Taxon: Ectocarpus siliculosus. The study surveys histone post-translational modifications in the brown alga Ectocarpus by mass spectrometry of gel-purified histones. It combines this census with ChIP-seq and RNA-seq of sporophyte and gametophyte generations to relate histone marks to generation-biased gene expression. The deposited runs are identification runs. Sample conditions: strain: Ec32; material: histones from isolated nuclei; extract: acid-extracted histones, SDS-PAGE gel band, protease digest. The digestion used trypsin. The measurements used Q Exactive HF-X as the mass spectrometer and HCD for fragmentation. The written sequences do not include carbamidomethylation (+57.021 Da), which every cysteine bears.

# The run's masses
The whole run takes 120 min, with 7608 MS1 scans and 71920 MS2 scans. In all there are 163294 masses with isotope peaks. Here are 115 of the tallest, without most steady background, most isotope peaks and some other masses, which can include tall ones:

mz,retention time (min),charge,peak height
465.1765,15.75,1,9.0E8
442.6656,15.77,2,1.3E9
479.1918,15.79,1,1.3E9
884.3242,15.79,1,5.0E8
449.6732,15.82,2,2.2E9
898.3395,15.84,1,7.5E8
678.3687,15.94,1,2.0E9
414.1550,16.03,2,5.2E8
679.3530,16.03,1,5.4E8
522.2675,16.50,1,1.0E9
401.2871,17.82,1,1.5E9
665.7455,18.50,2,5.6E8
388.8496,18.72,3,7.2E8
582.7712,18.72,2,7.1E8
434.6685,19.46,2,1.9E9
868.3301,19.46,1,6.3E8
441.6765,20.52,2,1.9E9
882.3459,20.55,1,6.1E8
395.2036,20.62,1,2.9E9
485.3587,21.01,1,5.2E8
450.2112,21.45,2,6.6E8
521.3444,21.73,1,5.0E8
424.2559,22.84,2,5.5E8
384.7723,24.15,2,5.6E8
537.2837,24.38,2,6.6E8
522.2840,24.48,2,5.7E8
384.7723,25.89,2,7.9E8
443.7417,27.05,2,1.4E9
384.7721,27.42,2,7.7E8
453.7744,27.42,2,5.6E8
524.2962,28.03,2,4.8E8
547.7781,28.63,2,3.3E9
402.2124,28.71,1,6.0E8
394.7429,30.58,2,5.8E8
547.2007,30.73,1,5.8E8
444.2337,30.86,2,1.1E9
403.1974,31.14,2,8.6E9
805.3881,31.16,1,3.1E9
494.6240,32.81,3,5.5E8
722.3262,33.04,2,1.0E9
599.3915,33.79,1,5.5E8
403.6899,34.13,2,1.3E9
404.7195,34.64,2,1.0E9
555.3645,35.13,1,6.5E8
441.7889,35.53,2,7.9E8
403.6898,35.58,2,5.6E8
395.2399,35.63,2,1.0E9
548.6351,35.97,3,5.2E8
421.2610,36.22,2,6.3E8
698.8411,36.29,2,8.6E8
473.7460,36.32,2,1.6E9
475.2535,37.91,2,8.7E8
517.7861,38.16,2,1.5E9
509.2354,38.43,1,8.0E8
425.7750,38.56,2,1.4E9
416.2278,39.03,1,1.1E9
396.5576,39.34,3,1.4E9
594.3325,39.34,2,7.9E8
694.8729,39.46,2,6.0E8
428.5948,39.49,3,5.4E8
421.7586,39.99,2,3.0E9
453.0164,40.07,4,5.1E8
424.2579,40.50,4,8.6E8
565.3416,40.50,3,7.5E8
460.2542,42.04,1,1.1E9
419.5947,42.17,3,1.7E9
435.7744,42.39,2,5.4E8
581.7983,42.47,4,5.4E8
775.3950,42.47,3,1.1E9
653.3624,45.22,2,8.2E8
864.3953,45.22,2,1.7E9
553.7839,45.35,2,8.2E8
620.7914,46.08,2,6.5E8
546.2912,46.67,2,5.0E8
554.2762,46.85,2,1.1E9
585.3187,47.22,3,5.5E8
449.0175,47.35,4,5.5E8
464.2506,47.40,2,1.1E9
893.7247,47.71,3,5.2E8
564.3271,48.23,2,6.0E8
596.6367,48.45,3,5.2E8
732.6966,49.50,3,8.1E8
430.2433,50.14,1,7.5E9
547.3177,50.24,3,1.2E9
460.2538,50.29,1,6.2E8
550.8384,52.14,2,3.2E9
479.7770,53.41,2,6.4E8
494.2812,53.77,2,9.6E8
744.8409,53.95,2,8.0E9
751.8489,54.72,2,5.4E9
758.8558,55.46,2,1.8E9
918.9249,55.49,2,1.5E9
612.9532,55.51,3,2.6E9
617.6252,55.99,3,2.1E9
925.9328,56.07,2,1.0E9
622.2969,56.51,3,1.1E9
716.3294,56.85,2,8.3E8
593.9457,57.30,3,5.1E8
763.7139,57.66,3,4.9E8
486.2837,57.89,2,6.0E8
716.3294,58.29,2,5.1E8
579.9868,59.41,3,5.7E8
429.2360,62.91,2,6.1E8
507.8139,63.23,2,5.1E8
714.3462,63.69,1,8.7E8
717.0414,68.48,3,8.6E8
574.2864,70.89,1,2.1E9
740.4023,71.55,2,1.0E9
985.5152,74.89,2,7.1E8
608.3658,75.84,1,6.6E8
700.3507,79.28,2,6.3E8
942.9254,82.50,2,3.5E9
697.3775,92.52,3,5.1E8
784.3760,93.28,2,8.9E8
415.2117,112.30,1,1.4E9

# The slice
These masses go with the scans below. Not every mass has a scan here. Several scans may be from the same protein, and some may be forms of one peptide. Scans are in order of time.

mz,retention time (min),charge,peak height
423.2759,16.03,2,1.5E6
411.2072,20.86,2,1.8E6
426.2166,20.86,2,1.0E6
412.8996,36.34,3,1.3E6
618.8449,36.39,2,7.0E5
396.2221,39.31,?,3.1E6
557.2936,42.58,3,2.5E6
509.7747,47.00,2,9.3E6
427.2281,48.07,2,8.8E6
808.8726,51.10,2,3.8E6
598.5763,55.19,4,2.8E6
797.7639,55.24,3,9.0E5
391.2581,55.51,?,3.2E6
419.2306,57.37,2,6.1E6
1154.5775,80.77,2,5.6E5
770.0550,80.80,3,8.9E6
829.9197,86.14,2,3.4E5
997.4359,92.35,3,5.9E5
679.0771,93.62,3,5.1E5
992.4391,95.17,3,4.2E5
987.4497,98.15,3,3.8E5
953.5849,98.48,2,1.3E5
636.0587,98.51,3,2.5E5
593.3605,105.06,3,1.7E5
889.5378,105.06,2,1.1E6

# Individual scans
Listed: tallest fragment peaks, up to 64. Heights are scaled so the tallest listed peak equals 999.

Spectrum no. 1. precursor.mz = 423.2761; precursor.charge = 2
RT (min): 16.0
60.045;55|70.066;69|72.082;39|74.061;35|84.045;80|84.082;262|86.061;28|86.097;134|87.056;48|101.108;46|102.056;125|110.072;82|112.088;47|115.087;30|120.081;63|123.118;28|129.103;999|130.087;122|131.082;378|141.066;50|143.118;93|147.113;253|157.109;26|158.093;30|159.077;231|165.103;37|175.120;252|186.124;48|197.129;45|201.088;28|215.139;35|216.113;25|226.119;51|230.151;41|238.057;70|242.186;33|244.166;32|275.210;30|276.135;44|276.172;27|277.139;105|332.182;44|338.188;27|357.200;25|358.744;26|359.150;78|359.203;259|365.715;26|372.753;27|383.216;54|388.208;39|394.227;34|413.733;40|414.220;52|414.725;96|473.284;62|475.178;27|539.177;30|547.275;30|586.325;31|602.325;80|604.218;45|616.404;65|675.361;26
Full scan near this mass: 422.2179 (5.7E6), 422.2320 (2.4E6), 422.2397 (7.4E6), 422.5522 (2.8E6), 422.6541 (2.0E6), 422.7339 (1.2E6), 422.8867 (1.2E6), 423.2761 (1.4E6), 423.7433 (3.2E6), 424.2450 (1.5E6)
Interpreted peaks:
- 147.113: y1
- 275.210: y2
- 616.404: y5
- 372.753: y6++
- 230.151: b2
- 129.103: y1-H2O
- 130.087: y1-NH3
- 74.061: a1
- 72.082: immonium V
- 84.045: immonium E-H2O
- 84.082: immonium K-NH3
- 86.097: immonium L/I
- 101.108: immonium K
- 102.056: immonium E
Candidate: TKEVLKK
Confidence: 90%
Not ruled out: none close

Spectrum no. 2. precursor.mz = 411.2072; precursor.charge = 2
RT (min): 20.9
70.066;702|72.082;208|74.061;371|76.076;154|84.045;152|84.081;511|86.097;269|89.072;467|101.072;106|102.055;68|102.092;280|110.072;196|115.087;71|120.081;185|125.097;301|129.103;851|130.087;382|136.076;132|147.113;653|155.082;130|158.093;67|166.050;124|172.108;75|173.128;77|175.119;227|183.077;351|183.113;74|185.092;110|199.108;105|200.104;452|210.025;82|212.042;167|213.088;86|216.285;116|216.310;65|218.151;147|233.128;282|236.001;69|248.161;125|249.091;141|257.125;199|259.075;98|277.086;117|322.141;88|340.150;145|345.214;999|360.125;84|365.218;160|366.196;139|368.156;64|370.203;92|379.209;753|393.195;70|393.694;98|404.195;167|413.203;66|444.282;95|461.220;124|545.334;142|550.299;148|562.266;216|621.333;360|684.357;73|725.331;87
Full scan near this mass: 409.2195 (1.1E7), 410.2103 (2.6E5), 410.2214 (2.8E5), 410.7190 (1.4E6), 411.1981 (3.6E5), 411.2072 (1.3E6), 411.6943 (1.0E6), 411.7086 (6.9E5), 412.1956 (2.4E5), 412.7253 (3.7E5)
Interpreted peaks:
- 147.113: y1
- 248.161: y2
- 345.214: y3
- 444.282: y4
- 545.334: y5
- 277.086: b2
- 129.103: y1-H2O
- 130.087: y1-NH3
- 213.088: b2-CH4SO
- 259.075: b2-H2O
- 360.125: b3-H2O
- 413.203: b4-CH4SO
- 249.091: a2
- 379.209: precursor-CH4SO++
- 70.066: immonium P
- 72.082: immonium V
- 74.061: immonium T
- 84.045: immonium E-H2O
- 84.081: immonium K-NH3
- 102.055: immonium E
Candidate: M[+15.9949]ETVPTK
Confidence: 99%
Not ruled out: none close

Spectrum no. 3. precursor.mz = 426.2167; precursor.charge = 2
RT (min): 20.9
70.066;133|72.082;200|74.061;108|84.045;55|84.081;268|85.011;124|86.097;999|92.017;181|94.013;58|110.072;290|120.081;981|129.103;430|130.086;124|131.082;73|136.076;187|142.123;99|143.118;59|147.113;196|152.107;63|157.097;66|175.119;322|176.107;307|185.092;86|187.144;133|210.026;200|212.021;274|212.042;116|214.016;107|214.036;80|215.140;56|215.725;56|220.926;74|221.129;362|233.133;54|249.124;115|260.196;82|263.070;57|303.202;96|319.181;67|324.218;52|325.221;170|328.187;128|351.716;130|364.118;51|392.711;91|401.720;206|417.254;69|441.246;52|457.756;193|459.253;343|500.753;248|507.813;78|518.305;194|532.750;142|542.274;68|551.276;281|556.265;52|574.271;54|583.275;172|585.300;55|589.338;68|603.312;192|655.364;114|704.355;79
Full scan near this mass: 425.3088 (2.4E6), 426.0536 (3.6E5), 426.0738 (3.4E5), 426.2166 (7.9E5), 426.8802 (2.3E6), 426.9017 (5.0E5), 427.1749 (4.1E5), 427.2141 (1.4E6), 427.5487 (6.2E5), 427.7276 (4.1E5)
Interpreted peaks:
- 147.113: y1
- 459.253: y5
- 603.312: y7
- 704.355: y8
- 249.124: b2
- 129.103: y1-H2O
- 130.086: y1-NH3
- 441.246: y5-H2O
- 585.300: y7-H2O
- 221.129: a2
- 70.066: immonium P
- 74.061: immonium T
- 84.081: immonium K-NH3
- 120.081: immonium F
Candidate: FTGSPGTGK
Confidence: 70%
Not ruled out: none close

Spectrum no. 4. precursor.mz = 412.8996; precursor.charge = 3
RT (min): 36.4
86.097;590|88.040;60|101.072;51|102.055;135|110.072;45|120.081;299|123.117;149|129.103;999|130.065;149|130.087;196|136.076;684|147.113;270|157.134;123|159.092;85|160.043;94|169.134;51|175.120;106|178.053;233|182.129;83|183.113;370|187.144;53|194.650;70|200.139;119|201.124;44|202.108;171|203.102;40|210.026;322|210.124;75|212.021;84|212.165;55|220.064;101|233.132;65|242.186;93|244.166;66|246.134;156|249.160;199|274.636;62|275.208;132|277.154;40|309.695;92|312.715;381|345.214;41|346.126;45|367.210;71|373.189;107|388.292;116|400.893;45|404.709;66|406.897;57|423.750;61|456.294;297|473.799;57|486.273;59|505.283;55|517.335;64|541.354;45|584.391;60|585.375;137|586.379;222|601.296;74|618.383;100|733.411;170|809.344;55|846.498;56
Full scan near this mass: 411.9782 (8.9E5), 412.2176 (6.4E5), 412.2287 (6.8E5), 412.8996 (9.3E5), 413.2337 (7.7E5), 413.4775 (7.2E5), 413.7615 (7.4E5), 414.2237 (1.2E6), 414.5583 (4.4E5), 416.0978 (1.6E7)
Interpreted peaks:
- 147.113: y1
- 275.208: y2
- 388.292: y3
- 194.650: y3++
- 517.335: y4
- 618.383: y5
- 309.695: y5++
- 733.411: y6
- 367.210: y6++
- 846.498: y7
- 423.750: y7++
- 505.283: y8++
- 129.103: y1-H2O
- 130.087: y1-NH3
- 210.124: b2-H2O
- 373.189: b3-H2O
- 486.273: b4-H2O
- 601.296: b5-H2O
- 101.072: a1
- 200.139: a2
- 406.897: precursor-H2O+++
- 346.126: int(DTE)
- 86.097: immonium L/I
- 88.040: immonium D
- 102.055: immonium E
- 136.076: immonium Y
Candidate: QVYLDTEIKK
Confidence: 99%
Not ruled out: none close

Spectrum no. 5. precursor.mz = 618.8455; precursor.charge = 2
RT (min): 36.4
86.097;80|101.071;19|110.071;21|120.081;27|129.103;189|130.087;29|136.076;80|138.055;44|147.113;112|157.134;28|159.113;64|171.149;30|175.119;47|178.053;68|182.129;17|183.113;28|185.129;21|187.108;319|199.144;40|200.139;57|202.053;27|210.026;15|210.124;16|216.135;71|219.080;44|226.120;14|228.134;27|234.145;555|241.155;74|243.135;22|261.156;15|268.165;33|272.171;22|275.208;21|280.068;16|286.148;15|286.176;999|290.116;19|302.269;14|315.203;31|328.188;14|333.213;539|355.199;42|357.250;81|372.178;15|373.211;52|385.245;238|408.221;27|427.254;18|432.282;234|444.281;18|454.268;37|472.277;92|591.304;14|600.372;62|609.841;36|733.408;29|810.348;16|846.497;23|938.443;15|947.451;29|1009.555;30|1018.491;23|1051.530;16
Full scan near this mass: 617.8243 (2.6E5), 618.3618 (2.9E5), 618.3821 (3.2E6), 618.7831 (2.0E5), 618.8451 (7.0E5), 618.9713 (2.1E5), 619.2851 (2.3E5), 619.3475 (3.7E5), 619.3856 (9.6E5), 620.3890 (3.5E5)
Same neutral mass as scan 4, at another charge and at about the same time. Recurring here: that scan's y1, y2, y6 and y7.
Interpreted peaks:
- 147.113: y1
- 275.208: y2
- 733.408: y6
- 846.497: y7
- 1009.555: y8
- 228.134: b2
- 129.103: y1-H2O
- 130.087: y1-NH3
- 600.372: y5-H2O
- 210.124: b2-H2O
- 101.071: a1
- 200.139: a2
- 609.841: precursor-H2O++
- 86.097: immonium L/I
- 136.076: immonium Y
Candidate: QVYLDTEIKK
Confidence: 90%
Not ruled out: none close

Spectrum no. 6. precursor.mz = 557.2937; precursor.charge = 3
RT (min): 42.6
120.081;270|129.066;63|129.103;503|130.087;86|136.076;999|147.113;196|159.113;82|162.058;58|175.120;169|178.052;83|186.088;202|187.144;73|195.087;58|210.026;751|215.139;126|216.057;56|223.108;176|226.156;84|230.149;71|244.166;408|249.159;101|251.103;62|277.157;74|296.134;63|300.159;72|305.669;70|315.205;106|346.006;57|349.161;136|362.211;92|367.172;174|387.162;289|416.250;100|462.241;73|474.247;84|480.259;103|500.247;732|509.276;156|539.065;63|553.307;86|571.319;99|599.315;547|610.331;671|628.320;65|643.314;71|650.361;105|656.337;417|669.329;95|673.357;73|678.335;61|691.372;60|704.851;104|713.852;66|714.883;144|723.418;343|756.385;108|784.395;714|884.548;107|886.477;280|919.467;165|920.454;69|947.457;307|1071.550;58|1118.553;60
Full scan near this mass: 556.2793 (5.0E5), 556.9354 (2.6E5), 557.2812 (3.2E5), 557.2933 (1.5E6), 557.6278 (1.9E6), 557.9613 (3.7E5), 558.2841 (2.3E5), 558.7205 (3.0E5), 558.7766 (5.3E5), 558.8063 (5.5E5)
Interpreted peaks:
- 147.113: y1
- 244.166: y2
- 315.205: y3
- 416.250: y4
- 553.307: y5
- 277.157: y5++
- 610.331: y6
- 305.669: y6++
- 723.418: y7
- 362.211: y7++
- 886.477: y8
- 1071.550: y10
- 387.162: b3
- 500.247: b4
- 599.315: b5
- 300.159: b5++
- 656.337: b6
- 784.395: b7
- 947.457: b8
- 678.335: b12++
- 713.852: b13++
- 129.103: y1-H2O
- 130.087: y1-NH3
- 226.156: y2-H2O
- 669.329: b12-H2O++
- 704.851: b13-H2O++
- 571.319: a5
- 919.467: a8
- 186.088: int(GQ)
- 195.087: int(GH)
- 296.134: int(GHT)
- 367.172: int(GHTA)
- 136.076: immonium Y
Candidate: RDDLVGQYIGHTAPK
Confidence: 99%
Not ruled out: none close

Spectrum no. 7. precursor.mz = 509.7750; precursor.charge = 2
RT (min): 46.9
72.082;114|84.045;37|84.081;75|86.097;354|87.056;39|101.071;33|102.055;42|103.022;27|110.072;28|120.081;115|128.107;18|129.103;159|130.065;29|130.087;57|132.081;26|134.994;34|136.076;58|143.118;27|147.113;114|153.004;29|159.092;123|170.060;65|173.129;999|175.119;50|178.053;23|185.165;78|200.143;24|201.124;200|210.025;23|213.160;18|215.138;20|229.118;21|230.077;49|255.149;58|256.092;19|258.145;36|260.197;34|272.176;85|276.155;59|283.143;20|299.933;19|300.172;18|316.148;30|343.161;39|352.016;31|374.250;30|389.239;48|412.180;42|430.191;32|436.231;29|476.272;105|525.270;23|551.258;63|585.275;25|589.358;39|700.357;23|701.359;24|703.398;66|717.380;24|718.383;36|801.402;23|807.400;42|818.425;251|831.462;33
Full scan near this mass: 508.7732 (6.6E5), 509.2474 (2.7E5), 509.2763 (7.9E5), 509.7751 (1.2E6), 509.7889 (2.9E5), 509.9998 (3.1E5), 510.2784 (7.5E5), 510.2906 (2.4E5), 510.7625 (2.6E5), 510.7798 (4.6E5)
Interpreted peaks:
- 147.113: y1
- 276.155: y2
- 389.239: y3
- 476.272: y4
- 589.358: y5
- 703.398: y6
- 818.425: y7
- 201.124: b2
- 316.148: b3
- 430.191: b4
- 129.103: y1-H2O
- 130.087: y1-NH3
- 258.145: y2-H2O
- 801.402: y7-NH3
- 412.180: b4-H2O
- 525.270: b5-H2O
- 173.129: a2
- 229.118: int(LD)
- 230.077: int(DN)
- 343.161: int(LDN)
- 84.045: immonium E-H2O
- 84.081: immonium K-NH3
- 86.097: immonium L/I
- 87.056: immonium N
- 102.055: immonium E
Candidate: SLDNLSLEK
Confidence: 99%
Not ruled out: none close

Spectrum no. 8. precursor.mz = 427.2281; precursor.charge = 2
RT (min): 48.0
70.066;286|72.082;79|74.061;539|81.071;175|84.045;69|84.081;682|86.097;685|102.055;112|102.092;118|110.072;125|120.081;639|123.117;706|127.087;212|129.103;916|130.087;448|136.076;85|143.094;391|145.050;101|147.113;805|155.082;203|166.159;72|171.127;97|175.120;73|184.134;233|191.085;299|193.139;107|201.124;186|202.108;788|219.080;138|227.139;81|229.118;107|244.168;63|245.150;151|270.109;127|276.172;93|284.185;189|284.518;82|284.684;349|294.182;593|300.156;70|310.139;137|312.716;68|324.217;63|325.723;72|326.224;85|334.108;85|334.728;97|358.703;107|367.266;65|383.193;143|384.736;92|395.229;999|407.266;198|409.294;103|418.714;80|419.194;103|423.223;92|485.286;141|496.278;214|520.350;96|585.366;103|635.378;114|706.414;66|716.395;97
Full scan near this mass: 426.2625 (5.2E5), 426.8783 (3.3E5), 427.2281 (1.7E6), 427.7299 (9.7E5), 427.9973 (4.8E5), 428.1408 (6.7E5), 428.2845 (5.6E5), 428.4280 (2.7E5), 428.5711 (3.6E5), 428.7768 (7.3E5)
Interpreted peaks:
- 147.113: y1
- 294.182: y2
- 407.266: y3
- 520.350: y4
- 635.378: y5
- 706.414: y6
- 219.080: b2
- 334.108: b3
- 129.103: y1-H2O
- 130.087: y1-NH3
- 276.172: y2-H2O
- 155.082: b2-CH4SO
- 270.109: b3-CH4SO
- 383.193: b4-CH4SO
- 496.278: b5-CH4SO
- 191.085: a2
- 395.229: precursor-CH4SO++
- 418.714: precursor-NH3++
- 300.156: int(ADI)
- 84.081: immonium K-NH3
- 86.097: immonium L/I
- 120.081: immonium F
Candidate: M[+15.9949]ADILFK
Confidence: 99%
Not ruled out: none close

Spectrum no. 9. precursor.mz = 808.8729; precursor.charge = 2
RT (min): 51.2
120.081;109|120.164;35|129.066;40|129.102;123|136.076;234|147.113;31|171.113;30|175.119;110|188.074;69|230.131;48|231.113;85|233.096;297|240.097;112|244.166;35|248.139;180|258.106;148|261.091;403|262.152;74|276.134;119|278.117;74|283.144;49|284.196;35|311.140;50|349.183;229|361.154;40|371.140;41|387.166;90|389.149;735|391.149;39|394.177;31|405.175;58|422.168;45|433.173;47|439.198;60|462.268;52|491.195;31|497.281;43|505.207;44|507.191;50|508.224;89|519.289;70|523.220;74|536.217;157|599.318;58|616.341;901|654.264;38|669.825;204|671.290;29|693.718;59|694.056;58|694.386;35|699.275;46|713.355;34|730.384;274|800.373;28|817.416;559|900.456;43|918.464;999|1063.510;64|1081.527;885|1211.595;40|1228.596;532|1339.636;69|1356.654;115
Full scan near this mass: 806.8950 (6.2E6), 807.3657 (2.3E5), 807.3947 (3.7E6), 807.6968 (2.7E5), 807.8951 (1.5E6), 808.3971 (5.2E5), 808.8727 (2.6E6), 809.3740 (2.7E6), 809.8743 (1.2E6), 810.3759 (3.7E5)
Interpreted peaks:
- 175.119: y1
- 262.152: y2
- 349.183: y3
- 462.268: y4
- 519.289: y5
- 616.341: y6
- 730.384: y7
- 817.416: y8
- 918.464: y9
- 1081.527: y10
- 1228.596: y11
- 1356.654: y12
- 261.091: b2
- 389.149: b3
- 536.217: b4
- 699.275: b5
- 599.318: y6-NH3
- 713.355: y7-NH3
- 900.456: y9-H2O
- 1063.510: y10-H2O
- 1339.636: y12-NH3
- 669.825: y12-H2O++
- 371.140: b3-H2O
- 233.096: a2
- 361.154: a3
- 508.224: a4
- 671.290: a5
- 171.113: int(GL)
- 240.097: int(EQ-H2O)
- 248.139: int(QF-CO)
- 258.106: int(EQ)
- 276.134: int(QF)
- 283.144: int(FY-CO)
- 311.140: int(FY)
- 387.166: int(EQF-H2O)
- 405.175: int(EQF)
- 439.198: int(QFY)
- 120.081: immonium F
- 136.076: immonium Y
Candidate: MEQFYTSNPGLSSR
Confidence: 99%
Not ruled out: none close

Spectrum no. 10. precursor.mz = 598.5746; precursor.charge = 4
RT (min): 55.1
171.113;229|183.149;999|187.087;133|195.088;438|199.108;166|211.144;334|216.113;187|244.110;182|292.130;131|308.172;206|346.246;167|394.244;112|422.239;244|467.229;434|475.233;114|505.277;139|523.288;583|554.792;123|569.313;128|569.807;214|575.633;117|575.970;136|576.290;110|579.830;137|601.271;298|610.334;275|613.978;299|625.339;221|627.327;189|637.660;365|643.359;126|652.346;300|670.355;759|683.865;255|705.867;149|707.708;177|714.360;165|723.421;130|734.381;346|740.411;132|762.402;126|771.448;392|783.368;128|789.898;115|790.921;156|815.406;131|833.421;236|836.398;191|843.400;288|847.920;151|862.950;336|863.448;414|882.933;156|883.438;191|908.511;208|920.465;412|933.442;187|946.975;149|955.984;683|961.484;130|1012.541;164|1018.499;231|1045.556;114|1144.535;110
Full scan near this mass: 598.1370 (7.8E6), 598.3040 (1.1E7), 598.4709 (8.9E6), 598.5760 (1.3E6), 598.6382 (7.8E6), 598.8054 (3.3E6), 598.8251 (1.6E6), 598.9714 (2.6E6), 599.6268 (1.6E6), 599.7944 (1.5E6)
Interpreted peaks:
- 610.334: y6
- 723.421: y7
- 195.088: b2
- 308.172: b3
- 554.792: b10++
Candidate: GHLLTVTRDDLVGQYIGHTAPK
Confidence: 60%
Not ruled out: none close
Likely co-fragmented peptide: TPPAGVFYQGWSATPIANGSLGHDIHHPRGDAKK (6+, m/z 597.97): b2 199.108, y3 346.246, b6 523.288, b7 670.355, y7 771.448, b8 833.421, y8 908.511, b9 961.484, b10 1018.499

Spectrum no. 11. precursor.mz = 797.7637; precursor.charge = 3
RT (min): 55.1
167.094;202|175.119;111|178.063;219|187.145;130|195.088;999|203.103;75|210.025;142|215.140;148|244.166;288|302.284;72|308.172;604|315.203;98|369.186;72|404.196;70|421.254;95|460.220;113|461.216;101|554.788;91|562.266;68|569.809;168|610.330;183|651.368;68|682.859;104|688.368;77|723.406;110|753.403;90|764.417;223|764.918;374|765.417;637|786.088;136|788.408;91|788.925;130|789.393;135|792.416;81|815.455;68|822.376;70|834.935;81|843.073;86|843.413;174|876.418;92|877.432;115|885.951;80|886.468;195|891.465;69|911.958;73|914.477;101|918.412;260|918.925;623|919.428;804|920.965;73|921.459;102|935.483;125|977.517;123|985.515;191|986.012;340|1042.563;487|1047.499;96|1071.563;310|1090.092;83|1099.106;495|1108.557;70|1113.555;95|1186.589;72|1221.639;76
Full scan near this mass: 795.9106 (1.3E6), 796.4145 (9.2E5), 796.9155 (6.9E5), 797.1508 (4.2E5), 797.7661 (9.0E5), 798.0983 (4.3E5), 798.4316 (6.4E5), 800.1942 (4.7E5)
Relative to scan 6, this peptide measures about 721.41 Da heavier. Recurring here: scan 6's y2, y3, y6, y7, y8 and y10. Moved by the same mass: that scan's b3 to 1108.557 (b10 here), b4 to 1221.639 (b11 here).
Interpreted peaks:
- 244.166: y2
- 315.203: y3
- 610.330: y6
- 723.406: y7
- 886.468: y8
- 1071.563: y10
- 885.951: y16++
- 935.483: y17++
- 986.012: y18++
- 1042.563: y19++
- 1099.106: y20++
- 195.088: b2
- 308.172: b3
- 421.254: b4
- 1108.557: b10
- 554.788: b10++
- 1221.639: b11
- 753.403: b14++
- 834.935: b15++
- 891.465: b16++
- 877.432: y16-NH3++
- 977.517: y18-NH3++
- 1090.092: y20-H2O++
- 167.094: a2
- 187.145: int(LT-CO)
- 215.140: int(LT)
Candidate: GHLLTVTRDDLVGQYIGHTAPK
Confidence: 99%
Not ruled out: none close

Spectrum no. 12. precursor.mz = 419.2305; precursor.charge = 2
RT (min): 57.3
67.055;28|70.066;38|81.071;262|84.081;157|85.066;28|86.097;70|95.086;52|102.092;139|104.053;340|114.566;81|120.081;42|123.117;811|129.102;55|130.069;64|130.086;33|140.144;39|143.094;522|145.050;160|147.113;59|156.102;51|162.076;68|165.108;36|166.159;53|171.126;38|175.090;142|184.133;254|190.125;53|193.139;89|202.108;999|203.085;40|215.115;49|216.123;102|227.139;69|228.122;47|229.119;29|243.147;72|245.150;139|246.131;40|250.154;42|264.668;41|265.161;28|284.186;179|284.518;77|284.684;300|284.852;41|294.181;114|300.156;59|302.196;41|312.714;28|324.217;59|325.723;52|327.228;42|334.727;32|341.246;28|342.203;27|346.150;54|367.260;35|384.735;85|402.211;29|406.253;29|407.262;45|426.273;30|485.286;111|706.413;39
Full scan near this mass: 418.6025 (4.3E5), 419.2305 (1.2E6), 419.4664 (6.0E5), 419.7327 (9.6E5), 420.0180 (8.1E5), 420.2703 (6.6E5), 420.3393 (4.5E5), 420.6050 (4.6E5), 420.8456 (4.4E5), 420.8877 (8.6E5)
Against scan 8, this peptide measures about 16.00 Da lighter. Shared peaks include that scan's y1, y2, y3 and y6. Moved by the same mass: that scan's b2 to 203.085.
Interpreted peaks:
- 147.113: y1
- 294.181: y2
- 407.262: y3
- 706.413: y6
- 203.085: b2
- 129.102: y1-H2O
- 130.086: y1-NH3
- 175.090: a2
- 84.081: immonium K-NH3
- 86.097: immonium L/I
- 104.053: immonium M
- 120.081: immonium F
Candidate: MADILFK
Confidence: 90%
Not ruled out: none close

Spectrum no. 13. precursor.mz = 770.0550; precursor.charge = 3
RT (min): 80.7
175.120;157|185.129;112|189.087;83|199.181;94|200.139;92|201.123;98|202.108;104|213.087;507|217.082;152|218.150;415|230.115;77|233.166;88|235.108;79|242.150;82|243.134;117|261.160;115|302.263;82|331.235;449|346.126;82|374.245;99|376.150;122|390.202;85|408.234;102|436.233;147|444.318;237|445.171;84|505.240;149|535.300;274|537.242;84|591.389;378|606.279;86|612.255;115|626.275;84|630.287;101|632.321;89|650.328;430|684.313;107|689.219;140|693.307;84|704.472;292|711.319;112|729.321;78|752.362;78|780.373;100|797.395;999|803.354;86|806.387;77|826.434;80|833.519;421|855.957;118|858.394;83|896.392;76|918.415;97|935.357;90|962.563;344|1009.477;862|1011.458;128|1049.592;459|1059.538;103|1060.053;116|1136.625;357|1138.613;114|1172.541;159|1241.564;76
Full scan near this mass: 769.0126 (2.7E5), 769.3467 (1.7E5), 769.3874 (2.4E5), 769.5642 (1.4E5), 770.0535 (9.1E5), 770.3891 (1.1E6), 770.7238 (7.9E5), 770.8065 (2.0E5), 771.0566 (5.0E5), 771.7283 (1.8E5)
Interpreted peaks:
- 218.150: y2
- 331.235: y3
- 444.318: y4
- 591.389: y5
- 704.472: y6
- 833.519: y7
- 962.563: y8
- 1049.592: y9
- 1136.625: y10
- 185.129: b2
- 436.233: b4
- 535.300: b5
- 650.328: b6
- 797.395: b7
- 1009.477: b9
- 505.240: b9++
- 1172.541: b10
- 630.287: b11++
- 200.139: y2-H2O
- 201.123: y2-NH3
- 632.321: b6-H2O
- 780.373: b7-NH3
- 1241.564: b11-H2O
- 729.321: b13-H2O++
- 408.234: a4
- 189.087: int(SE-CO)
- 213.087: int(PD)
- 217.082: int(SE)
- 233.166: int(LF-CO)
- 243.134: int(EL)
- 261.160: int(LF)
- 346.126: int(SEE)
- 374.245: int(LFI)
- 376.150: int(PDY)
- 390.202: int(ELF)
Candidate: IANHVDFPDYSSEELFIIAK
Confidence: 99%
Not ruled out: none close

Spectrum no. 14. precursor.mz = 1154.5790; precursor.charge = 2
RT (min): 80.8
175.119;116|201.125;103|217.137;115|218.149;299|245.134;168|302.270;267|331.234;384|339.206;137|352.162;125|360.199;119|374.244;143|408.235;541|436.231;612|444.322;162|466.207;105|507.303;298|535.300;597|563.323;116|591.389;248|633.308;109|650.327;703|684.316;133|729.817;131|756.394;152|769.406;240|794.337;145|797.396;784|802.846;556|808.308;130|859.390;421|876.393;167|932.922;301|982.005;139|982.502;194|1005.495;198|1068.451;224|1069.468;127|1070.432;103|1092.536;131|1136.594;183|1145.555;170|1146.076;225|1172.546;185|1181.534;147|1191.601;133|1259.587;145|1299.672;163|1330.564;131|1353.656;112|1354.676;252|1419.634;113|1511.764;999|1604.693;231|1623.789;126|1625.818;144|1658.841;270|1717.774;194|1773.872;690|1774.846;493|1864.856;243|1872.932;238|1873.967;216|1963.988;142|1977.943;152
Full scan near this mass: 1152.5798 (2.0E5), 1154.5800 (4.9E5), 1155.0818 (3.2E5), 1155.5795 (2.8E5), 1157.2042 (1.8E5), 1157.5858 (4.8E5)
Same neutral mass as scan 13, at another charge and at about the same time. Recurring here: that scan's b5, b6, b7, b10, y2, y3, y4 and y5.
Interpreted peaks:
- 218.149: y2
- 331.234: y3
- 444.322: y4
- 591.389: y5
- 1299.672: y11
- 1511.764: y13
- 756.394: y13++
- 1658.841: y14
- 1773.872: y15
- 1872.932: y16
- 1005.495: y17++
- 436.231: b4
- 535.300: b5
- 650.327: b6
- 797.396: b7
- 1172.546: b10
- 1259.587: b11
- 1604.693: b14
- 802.846: b14++
- 1717.774: b15
- 859.390: b15++
- 1864.856: b16
- 932.922: b16++
- 1977.943: b17
- 201.125: y2-NH3
- 633.308: b6-NH3
- 729.817: b13-NH3++
- 794.337: b14-NH3++
- 408.235: a4
- 507.303: a5
- 769.406: a7
- 1145.555: precursor-H2O++
- 1146.076: precursor-NH3++
- 352.162: int(HVD)
- 374.244: int(LFI)
- 466.207: int(NHVD)
Candidate: IANHVDFPDYSSEELFIIAK
Confidence: 99%
Not ruled out: none close

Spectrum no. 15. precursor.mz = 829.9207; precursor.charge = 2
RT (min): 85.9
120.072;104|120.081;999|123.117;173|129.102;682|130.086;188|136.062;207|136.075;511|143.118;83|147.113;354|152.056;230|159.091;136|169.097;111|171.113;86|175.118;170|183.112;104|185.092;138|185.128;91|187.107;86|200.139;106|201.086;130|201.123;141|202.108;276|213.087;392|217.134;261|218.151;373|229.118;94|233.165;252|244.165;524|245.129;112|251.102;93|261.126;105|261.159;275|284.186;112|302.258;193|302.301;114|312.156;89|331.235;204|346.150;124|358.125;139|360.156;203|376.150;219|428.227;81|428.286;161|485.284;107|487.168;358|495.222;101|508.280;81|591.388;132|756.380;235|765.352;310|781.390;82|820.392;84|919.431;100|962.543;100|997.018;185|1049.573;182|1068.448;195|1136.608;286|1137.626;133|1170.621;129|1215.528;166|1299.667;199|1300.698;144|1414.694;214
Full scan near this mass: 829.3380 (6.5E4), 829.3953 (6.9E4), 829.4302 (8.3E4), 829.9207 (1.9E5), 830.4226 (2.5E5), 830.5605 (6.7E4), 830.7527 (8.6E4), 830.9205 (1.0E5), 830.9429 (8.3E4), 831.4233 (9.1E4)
Against scan 13, this peptide measures about 649.32 Da lighter. Shared peaks include that scan's y2, y3, y5, y8, y9 and y10. Shifted by that mass: scan 13's b9 to 360.156 (b3 here).
Interpreted peaks:
- 147.113: y1
- 218.151: y2
- 331.235: y3
- 591.388: y5
- 962.543: y8
- 1049.573: y9
- 1136.608: y10
- 1299.667: y11
- 1414.694: y12
- 756.380: y13++
- 245.129: b2
- 360.156: b3
- 1068.448: b9
- 1215.528: b10
- 129.102: y1-H2O
- 130.086: y1-NH3
- 200.139: y2-H2O
- 201.123: y2-NH3
- 217.134: a2
- 376.150: int(PDY)
- 120.081: immonium F
- 136.075: immonium Y
Candidate: FPDYSSEELFIIAK
Confidence: 99%
Not ruled out: none close

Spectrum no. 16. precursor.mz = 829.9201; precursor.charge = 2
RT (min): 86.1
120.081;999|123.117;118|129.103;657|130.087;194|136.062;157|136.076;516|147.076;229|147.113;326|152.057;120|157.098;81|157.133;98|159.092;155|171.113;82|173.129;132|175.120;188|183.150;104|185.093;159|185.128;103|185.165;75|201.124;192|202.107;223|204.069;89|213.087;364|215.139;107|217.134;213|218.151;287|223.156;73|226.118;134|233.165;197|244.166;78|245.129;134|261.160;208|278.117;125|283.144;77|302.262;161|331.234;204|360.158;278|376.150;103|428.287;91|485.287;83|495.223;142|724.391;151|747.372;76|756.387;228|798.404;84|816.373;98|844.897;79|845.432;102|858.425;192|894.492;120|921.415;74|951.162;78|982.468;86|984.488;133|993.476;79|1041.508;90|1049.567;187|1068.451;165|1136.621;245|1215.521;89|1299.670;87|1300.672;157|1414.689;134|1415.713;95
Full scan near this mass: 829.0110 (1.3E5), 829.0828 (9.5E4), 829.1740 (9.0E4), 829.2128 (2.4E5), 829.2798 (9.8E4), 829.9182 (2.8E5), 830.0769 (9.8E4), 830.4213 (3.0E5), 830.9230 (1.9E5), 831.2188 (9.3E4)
The same precursor as scan 15 and at about the same time. The peaks in common include that scan's b9, b10, y1, y2, y3, y10, y11 and y13++.
Interpreted peaks:
- 147.113: y1
- 218.151: y2
- 331.234: y3
- 1136.621: y10
- 1299.670: y11
- 756.387: y13++
- 245.129: b2
- 360.158: b3
- 1068.451: b9
- 1215.521: b10
- 129.103: y1-H2O
- 130.087: y1-NH3
- 201.124: y2-NH3
- 747.372: y13-H2O++
- 217.134: a2
- 157.133: int(IA-CO)
- 185.093: int(PD-CO)
- 185.128: int(IA)
- 213.087: int(PD)
- 233.165: int(LF-CO)
- 261.160: int(LF)
- 376.150: int(PDY)
- 120.081: immonium F
- 136.076: immonium Y
Candidate: FPDYSSEELFIIAK
Confidence: 99%
Not ruled out: none close

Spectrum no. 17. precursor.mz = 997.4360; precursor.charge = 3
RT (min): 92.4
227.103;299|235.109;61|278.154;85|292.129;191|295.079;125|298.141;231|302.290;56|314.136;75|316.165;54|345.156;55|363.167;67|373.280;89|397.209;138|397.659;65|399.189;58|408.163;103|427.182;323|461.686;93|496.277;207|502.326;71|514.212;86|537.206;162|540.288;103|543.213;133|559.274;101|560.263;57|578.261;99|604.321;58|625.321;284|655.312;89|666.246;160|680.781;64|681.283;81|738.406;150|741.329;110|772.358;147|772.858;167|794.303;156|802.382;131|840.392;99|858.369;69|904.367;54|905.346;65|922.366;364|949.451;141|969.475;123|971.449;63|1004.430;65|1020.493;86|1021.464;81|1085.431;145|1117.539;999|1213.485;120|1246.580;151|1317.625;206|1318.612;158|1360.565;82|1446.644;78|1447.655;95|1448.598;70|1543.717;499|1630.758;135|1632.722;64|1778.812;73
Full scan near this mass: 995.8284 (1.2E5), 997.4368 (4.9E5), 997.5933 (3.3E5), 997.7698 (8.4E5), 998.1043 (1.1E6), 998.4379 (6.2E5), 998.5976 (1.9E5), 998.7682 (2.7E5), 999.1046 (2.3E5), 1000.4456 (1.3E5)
Interpreted peaks:
- 278.154: y2
- 540.288: y4
- 655.312: y5
- 802.382: y6
- 949.451: y7
- 1020.493: y8
- 1117.539: y9
- 559.274: y9++
- 1246.580: y10
- 1317.625: y11
- 1543.717: y13
- 772.358: y13++
- 1630.758: y14
- 295.079: b2
- 408.163: b3
- 537.206: b4
- 666.246: b5
- 794.303: b6
- 922.366: b7
- 1085.431: b8
- 1213.485: b9
- 1360.565: b10
- 858.369: b7-CH4SO
- 905.346: b7-NH3
- 227.103: int(PE)
- 235.109: int(FS)
- 292.129: int(QY)
- 298.141: int(PEA)
- 314.136: int(SPE)
- 316.165: int(PAF)
- 345.156: int(QFS-H2O)
- 363.167: int(QFS)
- 427.182: int(PEAE)
- 578.261: int(PAFFD)
- 741.329: int(PAFFDY)
- 772.858: y13++ M+1
Candidate: M[+15.9949]M[+15.9949]LEEQQYQFSPEAEPAFFDYVMK
Confidence: 99%
Not ruled out: none close

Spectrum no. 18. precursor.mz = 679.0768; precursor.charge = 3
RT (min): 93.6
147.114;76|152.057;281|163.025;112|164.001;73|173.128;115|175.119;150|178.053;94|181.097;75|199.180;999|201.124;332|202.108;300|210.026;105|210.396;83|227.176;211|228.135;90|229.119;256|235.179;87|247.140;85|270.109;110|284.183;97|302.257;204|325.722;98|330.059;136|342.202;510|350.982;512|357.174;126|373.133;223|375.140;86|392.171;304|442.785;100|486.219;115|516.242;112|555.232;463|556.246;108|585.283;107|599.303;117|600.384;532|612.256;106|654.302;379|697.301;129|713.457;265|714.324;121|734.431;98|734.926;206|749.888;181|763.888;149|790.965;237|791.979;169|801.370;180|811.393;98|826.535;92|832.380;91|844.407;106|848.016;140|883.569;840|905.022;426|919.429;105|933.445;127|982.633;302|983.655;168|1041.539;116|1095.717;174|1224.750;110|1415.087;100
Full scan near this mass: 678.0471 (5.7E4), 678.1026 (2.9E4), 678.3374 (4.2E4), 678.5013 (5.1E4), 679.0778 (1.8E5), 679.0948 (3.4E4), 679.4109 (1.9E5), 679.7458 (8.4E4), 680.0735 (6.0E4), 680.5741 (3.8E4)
Interpreted peaks:
- 175.119: y1
- 600.384: y5
- 713.457: y6
- 826.535: y7
- 883.569: y8
- 982.633: y9
- 1095.717: y10
- 1224.750: y11
- 734.431: y13++
- 790.965: y14++
- 905.022: y16++
- 227.176: b2
- 342.202: b3
- 199.180: a2
- 357.174: int(LNE)
- 373.133: int(NEE)
- 486.219: int(LNEE)
Candidate: IIDILNEELVGLLPVKTR
Confidence: 99%
Not ruled out: none close

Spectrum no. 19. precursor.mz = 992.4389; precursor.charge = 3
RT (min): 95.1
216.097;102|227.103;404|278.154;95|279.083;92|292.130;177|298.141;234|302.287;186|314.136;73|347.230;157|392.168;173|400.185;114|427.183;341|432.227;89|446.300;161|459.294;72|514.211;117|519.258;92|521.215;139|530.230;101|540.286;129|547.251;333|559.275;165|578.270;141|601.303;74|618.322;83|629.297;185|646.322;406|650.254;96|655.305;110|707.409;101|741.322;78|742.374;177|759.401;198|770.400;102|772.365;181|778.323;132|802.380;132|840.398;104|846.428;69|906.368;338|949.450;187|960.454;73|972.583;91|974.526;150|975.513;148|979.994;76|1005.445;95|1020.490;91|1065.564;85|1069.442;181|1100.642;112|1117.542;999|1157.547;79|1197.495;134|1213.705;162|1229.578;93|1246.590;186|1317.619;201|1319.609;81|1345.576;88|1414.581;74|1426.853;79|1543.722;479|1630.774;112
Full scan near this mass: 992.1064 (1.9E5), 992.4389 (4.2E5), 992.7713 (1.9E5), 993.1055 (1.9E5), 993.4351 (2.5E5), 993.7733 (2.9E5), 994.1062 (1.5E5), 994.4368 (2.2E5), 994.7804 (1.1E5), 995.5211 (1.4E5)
Interpreted peaks:
- 278.154: y2
- 540.286: y4
- 655.305: y5
- 802.380: y6
- 949.450: y7
- 1020.490: y8
- 1117.542: y9
- 559.275: y9++
- 1246.590: y10
- 1317.619: y11
- 1543.722: y13
- 772.365: y13++
- 1630.774: y14
- 279.083: b2
- 392.168: b3
- 521.215: b4
- 650.254: b5
- 778.323: b6
- 906.368: b7
- 1069.442: b8
- 1197.495: b9
- 1229.578: y10-NH3
- 1005.445: b8-CH4SO
- 1414.581: b11-NH3
- 227.103: int(PE)
- 292.130: int(QY)
- 298.141: int(PEA)
- 314.136: int(SPE)
- 427.183: int(PEAE)
- 741.322: int(PAFFDY)
Candidate: M[+15.9949]MLEEQQYQFSPEAEPAFFDYVMK via the M+1 peak
Confidence: 75%
Not ruled out: MM[+15.9949]LEEQQYQFSPEAEPAFFDYVMK via the M+1 peak (25%)
Same sequence; the site is what is uncertain.

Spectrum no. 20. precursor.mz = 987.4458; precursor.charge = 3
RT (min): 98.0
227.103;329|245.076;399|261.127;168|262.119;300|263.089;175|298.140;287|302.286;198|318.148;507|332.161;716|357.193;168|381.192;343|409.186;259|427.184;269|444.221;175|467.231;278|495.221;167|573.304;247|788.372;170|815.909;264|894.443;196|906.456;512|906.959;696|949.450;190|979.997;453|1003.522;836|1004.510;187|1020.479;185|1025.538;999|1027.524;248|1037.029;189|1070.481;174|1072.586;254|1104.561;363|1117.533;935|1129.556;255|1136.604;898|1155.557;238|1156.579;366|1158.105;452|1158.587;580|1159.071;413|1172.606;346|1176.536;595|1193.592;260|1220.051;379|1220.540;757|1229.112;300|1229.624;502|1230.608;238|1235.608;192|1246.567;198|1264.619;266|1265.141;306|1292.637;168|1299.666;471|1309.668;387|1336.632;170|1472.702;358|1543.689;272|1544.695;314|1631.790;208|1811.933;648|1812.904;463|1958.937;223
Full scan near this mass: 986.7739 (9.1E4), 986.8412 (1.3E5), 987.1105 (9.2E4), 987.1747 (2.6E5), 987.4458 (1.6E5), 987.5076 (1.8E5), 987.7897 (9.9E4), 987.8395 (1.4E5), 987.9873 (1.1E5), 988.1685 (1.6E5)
Interpreted peaks:
- 949.450: y7
- 1020.479: y8
- 1117.533: y9
- 1246.567: y10
- 1543.689: y13
- 263.089: b2
- 261.127: y2-NH3
- 245.076: b2-H2O
- 1544.695: y13 M+1
Candidate: MMLEEQQYQFSPEAEPAFFDYVMK via the M+2 peak
Confidence: 80%
Not ruled out: none close

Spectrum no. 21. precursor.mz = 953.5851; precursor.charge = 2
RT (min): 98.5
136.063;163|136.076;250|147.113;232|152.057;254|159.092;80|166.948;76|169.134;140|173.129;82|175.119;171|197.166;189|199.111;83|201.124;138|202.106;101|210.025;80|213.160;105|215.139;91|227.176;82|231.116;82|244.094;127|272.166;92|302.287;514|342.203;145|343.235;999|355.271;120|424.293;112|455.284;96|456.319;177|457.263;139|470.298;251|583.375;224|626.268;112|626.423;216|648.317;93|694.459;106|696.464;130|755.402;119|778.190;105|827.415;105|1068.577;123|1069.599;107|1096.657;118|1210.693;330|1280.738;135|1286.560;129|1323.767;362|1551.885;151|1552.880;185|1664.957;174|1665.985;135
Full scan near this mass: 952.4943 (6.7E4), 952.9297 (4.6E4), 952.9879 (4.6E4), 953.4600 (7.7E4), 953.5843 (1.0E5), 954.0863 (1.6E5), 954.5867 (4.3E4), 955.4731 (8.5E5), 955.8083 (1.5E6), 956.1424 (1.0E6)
Interpreted peaks:
- 147.113: y1
- 343.235: y3
- 456.319: y4
- 626.423: y6
- 1096.657: y10
- 1210.693: y11
- 1323.767: y12
- 1551.885: y14
- 1664.957: y15
- 355.271: b3
- 470.298: b4
- 583.375: b5
- 696.464: b6
- 1068.577: b9
- 1280.738: b11
- 213.160: int(LV)
- 227.176: int(II)
- 244.094: int(NE)
- 342.203: int(IID)
- 455.284: int(IIDI)
- 1552.880: y14 M+1
Candidate: KIIDILNEELVGLLPVK
Confidence: 99%
Not ruled out: none close

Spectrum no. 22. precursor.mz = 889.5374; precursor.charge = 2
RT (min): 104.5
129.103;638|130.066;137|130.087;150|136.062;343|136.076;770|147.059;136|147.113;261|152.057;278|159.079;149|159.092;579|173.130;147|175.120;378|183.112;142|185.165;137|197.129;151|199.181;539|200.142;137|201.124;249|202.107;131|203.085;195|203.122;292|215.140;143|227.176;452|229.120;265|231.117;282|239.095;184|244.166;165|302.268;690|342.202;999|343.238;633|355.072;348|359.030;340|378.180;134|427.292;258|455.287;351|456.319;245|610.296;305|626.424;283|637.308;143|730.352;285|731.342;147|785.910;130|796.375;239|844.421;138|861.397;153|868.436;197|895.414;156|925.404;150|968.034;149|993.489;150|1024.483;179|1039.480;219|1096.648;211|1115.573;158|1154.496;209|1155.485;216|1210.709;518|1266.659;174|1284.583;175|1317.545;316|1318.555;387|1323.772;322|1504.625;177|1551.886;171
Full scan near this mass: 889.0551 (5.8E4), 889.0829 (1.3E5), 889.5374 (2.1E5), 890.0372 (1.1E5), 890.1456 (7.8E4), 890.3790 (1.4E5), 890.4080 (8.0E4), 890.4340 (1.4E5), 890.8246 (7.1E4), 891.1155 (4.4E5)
Relative to scan 21, the neutral mass is about 128.10 Da lighter. Shared peaks include scan 21's y1, y3, y4, y6, y10, y11, y12 and y14. Moved by the same mass: that scan's b3 to 227.176 (b2 here), b4 to 342.202 (b3 here), b5 to 455.287 (b4 here).
Interpreted peaks:
- 147.113: y1
- 343.238: y3
- 456.319: y4
- 626.424: y6
- 1096.648: y10
- 1210.709: y11
- 1323.772: y12
- 1551.886: y14
- 227.176: b2
- 342.202: b3
- 455.287: b4
- 129.103: y1-H2O
- 130.087: y1-NH3
- 199.181: a2
- 427.292: a4
Candidate: IIDILNEELVGLLPVK
Confidence: 99%
Not ruled out: none close

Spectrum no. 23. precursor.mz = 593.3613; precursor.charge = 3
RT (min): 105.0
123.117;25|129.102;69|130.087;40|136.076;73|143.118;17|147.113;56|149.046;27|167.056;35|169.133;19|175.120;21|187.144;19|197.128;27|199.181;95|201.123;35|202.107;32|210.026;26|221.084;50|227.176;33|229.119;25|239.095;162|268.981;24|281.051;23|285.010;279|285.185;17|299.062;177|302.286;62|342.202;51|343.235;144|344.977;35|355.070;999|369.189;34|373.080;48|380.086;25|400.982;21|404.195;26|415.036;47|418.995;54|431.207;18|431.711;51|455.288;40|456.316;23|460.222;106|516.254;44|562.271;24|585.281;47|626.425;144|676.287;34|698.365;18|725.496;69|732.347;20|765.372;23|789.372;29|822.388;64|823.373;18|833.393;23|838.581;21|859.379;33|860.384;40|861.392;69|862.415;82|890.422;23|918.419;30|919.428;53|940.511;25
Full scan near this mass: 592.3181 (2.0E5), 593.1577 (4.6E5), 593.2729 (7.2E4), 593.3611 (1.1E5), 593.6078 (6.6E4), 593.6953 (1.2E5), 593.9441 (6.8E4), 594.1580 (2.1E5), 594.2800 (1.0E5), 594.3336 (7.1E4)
Same neutral mass as scan 22, at another charge. The peaks in common include scan 22's b2, b3, b4, y1, y3, y4 and y6.
Interpreted peaks:
- 147.113: y1
- 343.235: y3
- 456.316: y4
- 626.425: y6
- 725.496: y7
- 838.581: y8
- 227.176: b2
- 342.202: b3
- 455.288: b4
- 940.511: b8
- 129.102: y1-H2O
- 130.087: y1-NH3
- 199.181: a2
Candidate: IIDILNEELVGLLPVK
Confidence: 99%
Not ruled out: none close

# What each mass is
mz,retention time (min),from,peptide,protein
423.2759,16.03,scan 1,TKEVLKK,cbbX
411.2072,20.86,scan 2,M[+15.9949]ETVPTK,cbbX
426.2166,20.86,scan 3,FTGSPGTGK (uncertain),"cbbX, if the peptide is right"
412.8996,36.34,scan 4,QVYLDTEIKK,cbbX
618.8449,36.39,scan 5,QVYLDTEIKK,cbbX
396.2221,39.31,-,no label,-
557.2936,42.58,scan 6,RDDLVGQYIGHTAPK,cbbX
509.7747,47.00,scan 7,SLDNLSLEK,cbbX
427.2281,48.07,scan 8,M[+15.9949]ADILFK,cbbX
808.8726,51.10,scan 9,MEQFYTSNPGLSSR,cbbX
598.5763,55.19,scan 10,GHLLTVTRDDLVGQYIGHTAPK (uncertain),"cbbX, if the peptide is right"
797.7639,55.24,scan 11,GHLLTVTRDDLVGQYIGHTAPK,cbbX
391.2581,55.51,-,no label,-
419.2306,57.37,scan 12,MADILFK,cbbX
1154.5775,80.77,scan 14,IANHVDFPDYSSEELFIIAK,cbbX
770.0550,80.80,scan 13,IANHVDFPDYSSEELFIIAK,cbbX
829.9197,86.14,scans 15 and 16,FPDYSSEELFIIAK,cbbX
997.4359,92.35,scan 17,M[+15.9949]M[+15.9949]LEEQQYQFSPEAEPAFFDYVMK,cbbX
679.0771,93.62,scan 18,IIDILNEELVGLLPVKTR,cbbX
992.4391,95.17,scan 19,M[+15.9949]MLEEQQYQFSPEAEPAFFDYVMK via the M+1 peak (site uncertain),cbbX
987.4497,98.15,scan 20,MMLEEQQYQFSPEAEPAFFDYVMK via the M+2 peak (uncertain),"cbbX, if the peptide is right"
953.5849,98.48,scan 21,KIIDILNEELVGLLPVK,cbbX
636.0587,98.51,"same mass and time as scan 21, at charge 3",KIIDILNEELVGLLPVK,cbbX
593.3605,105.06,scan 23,IIDILNEELVGLLPVK,cbbX
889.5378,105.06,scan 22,IIDILNEELVGLLPVK,cbbX

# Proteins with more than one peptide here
- Scans 1, 2, 4, 5, 6, 7, 8, 9, 11, 12, 13, 14, 15, 16, 17, 18, 19, 21, 22 and 23: 14 peptides of CbbX (cbbX, D1J7C8). These scans cover residues 1-16, 22-49, 94-100, 107-135 and 188-245 of its 303 residues. Scans 3, 10 and 20 may belong here too.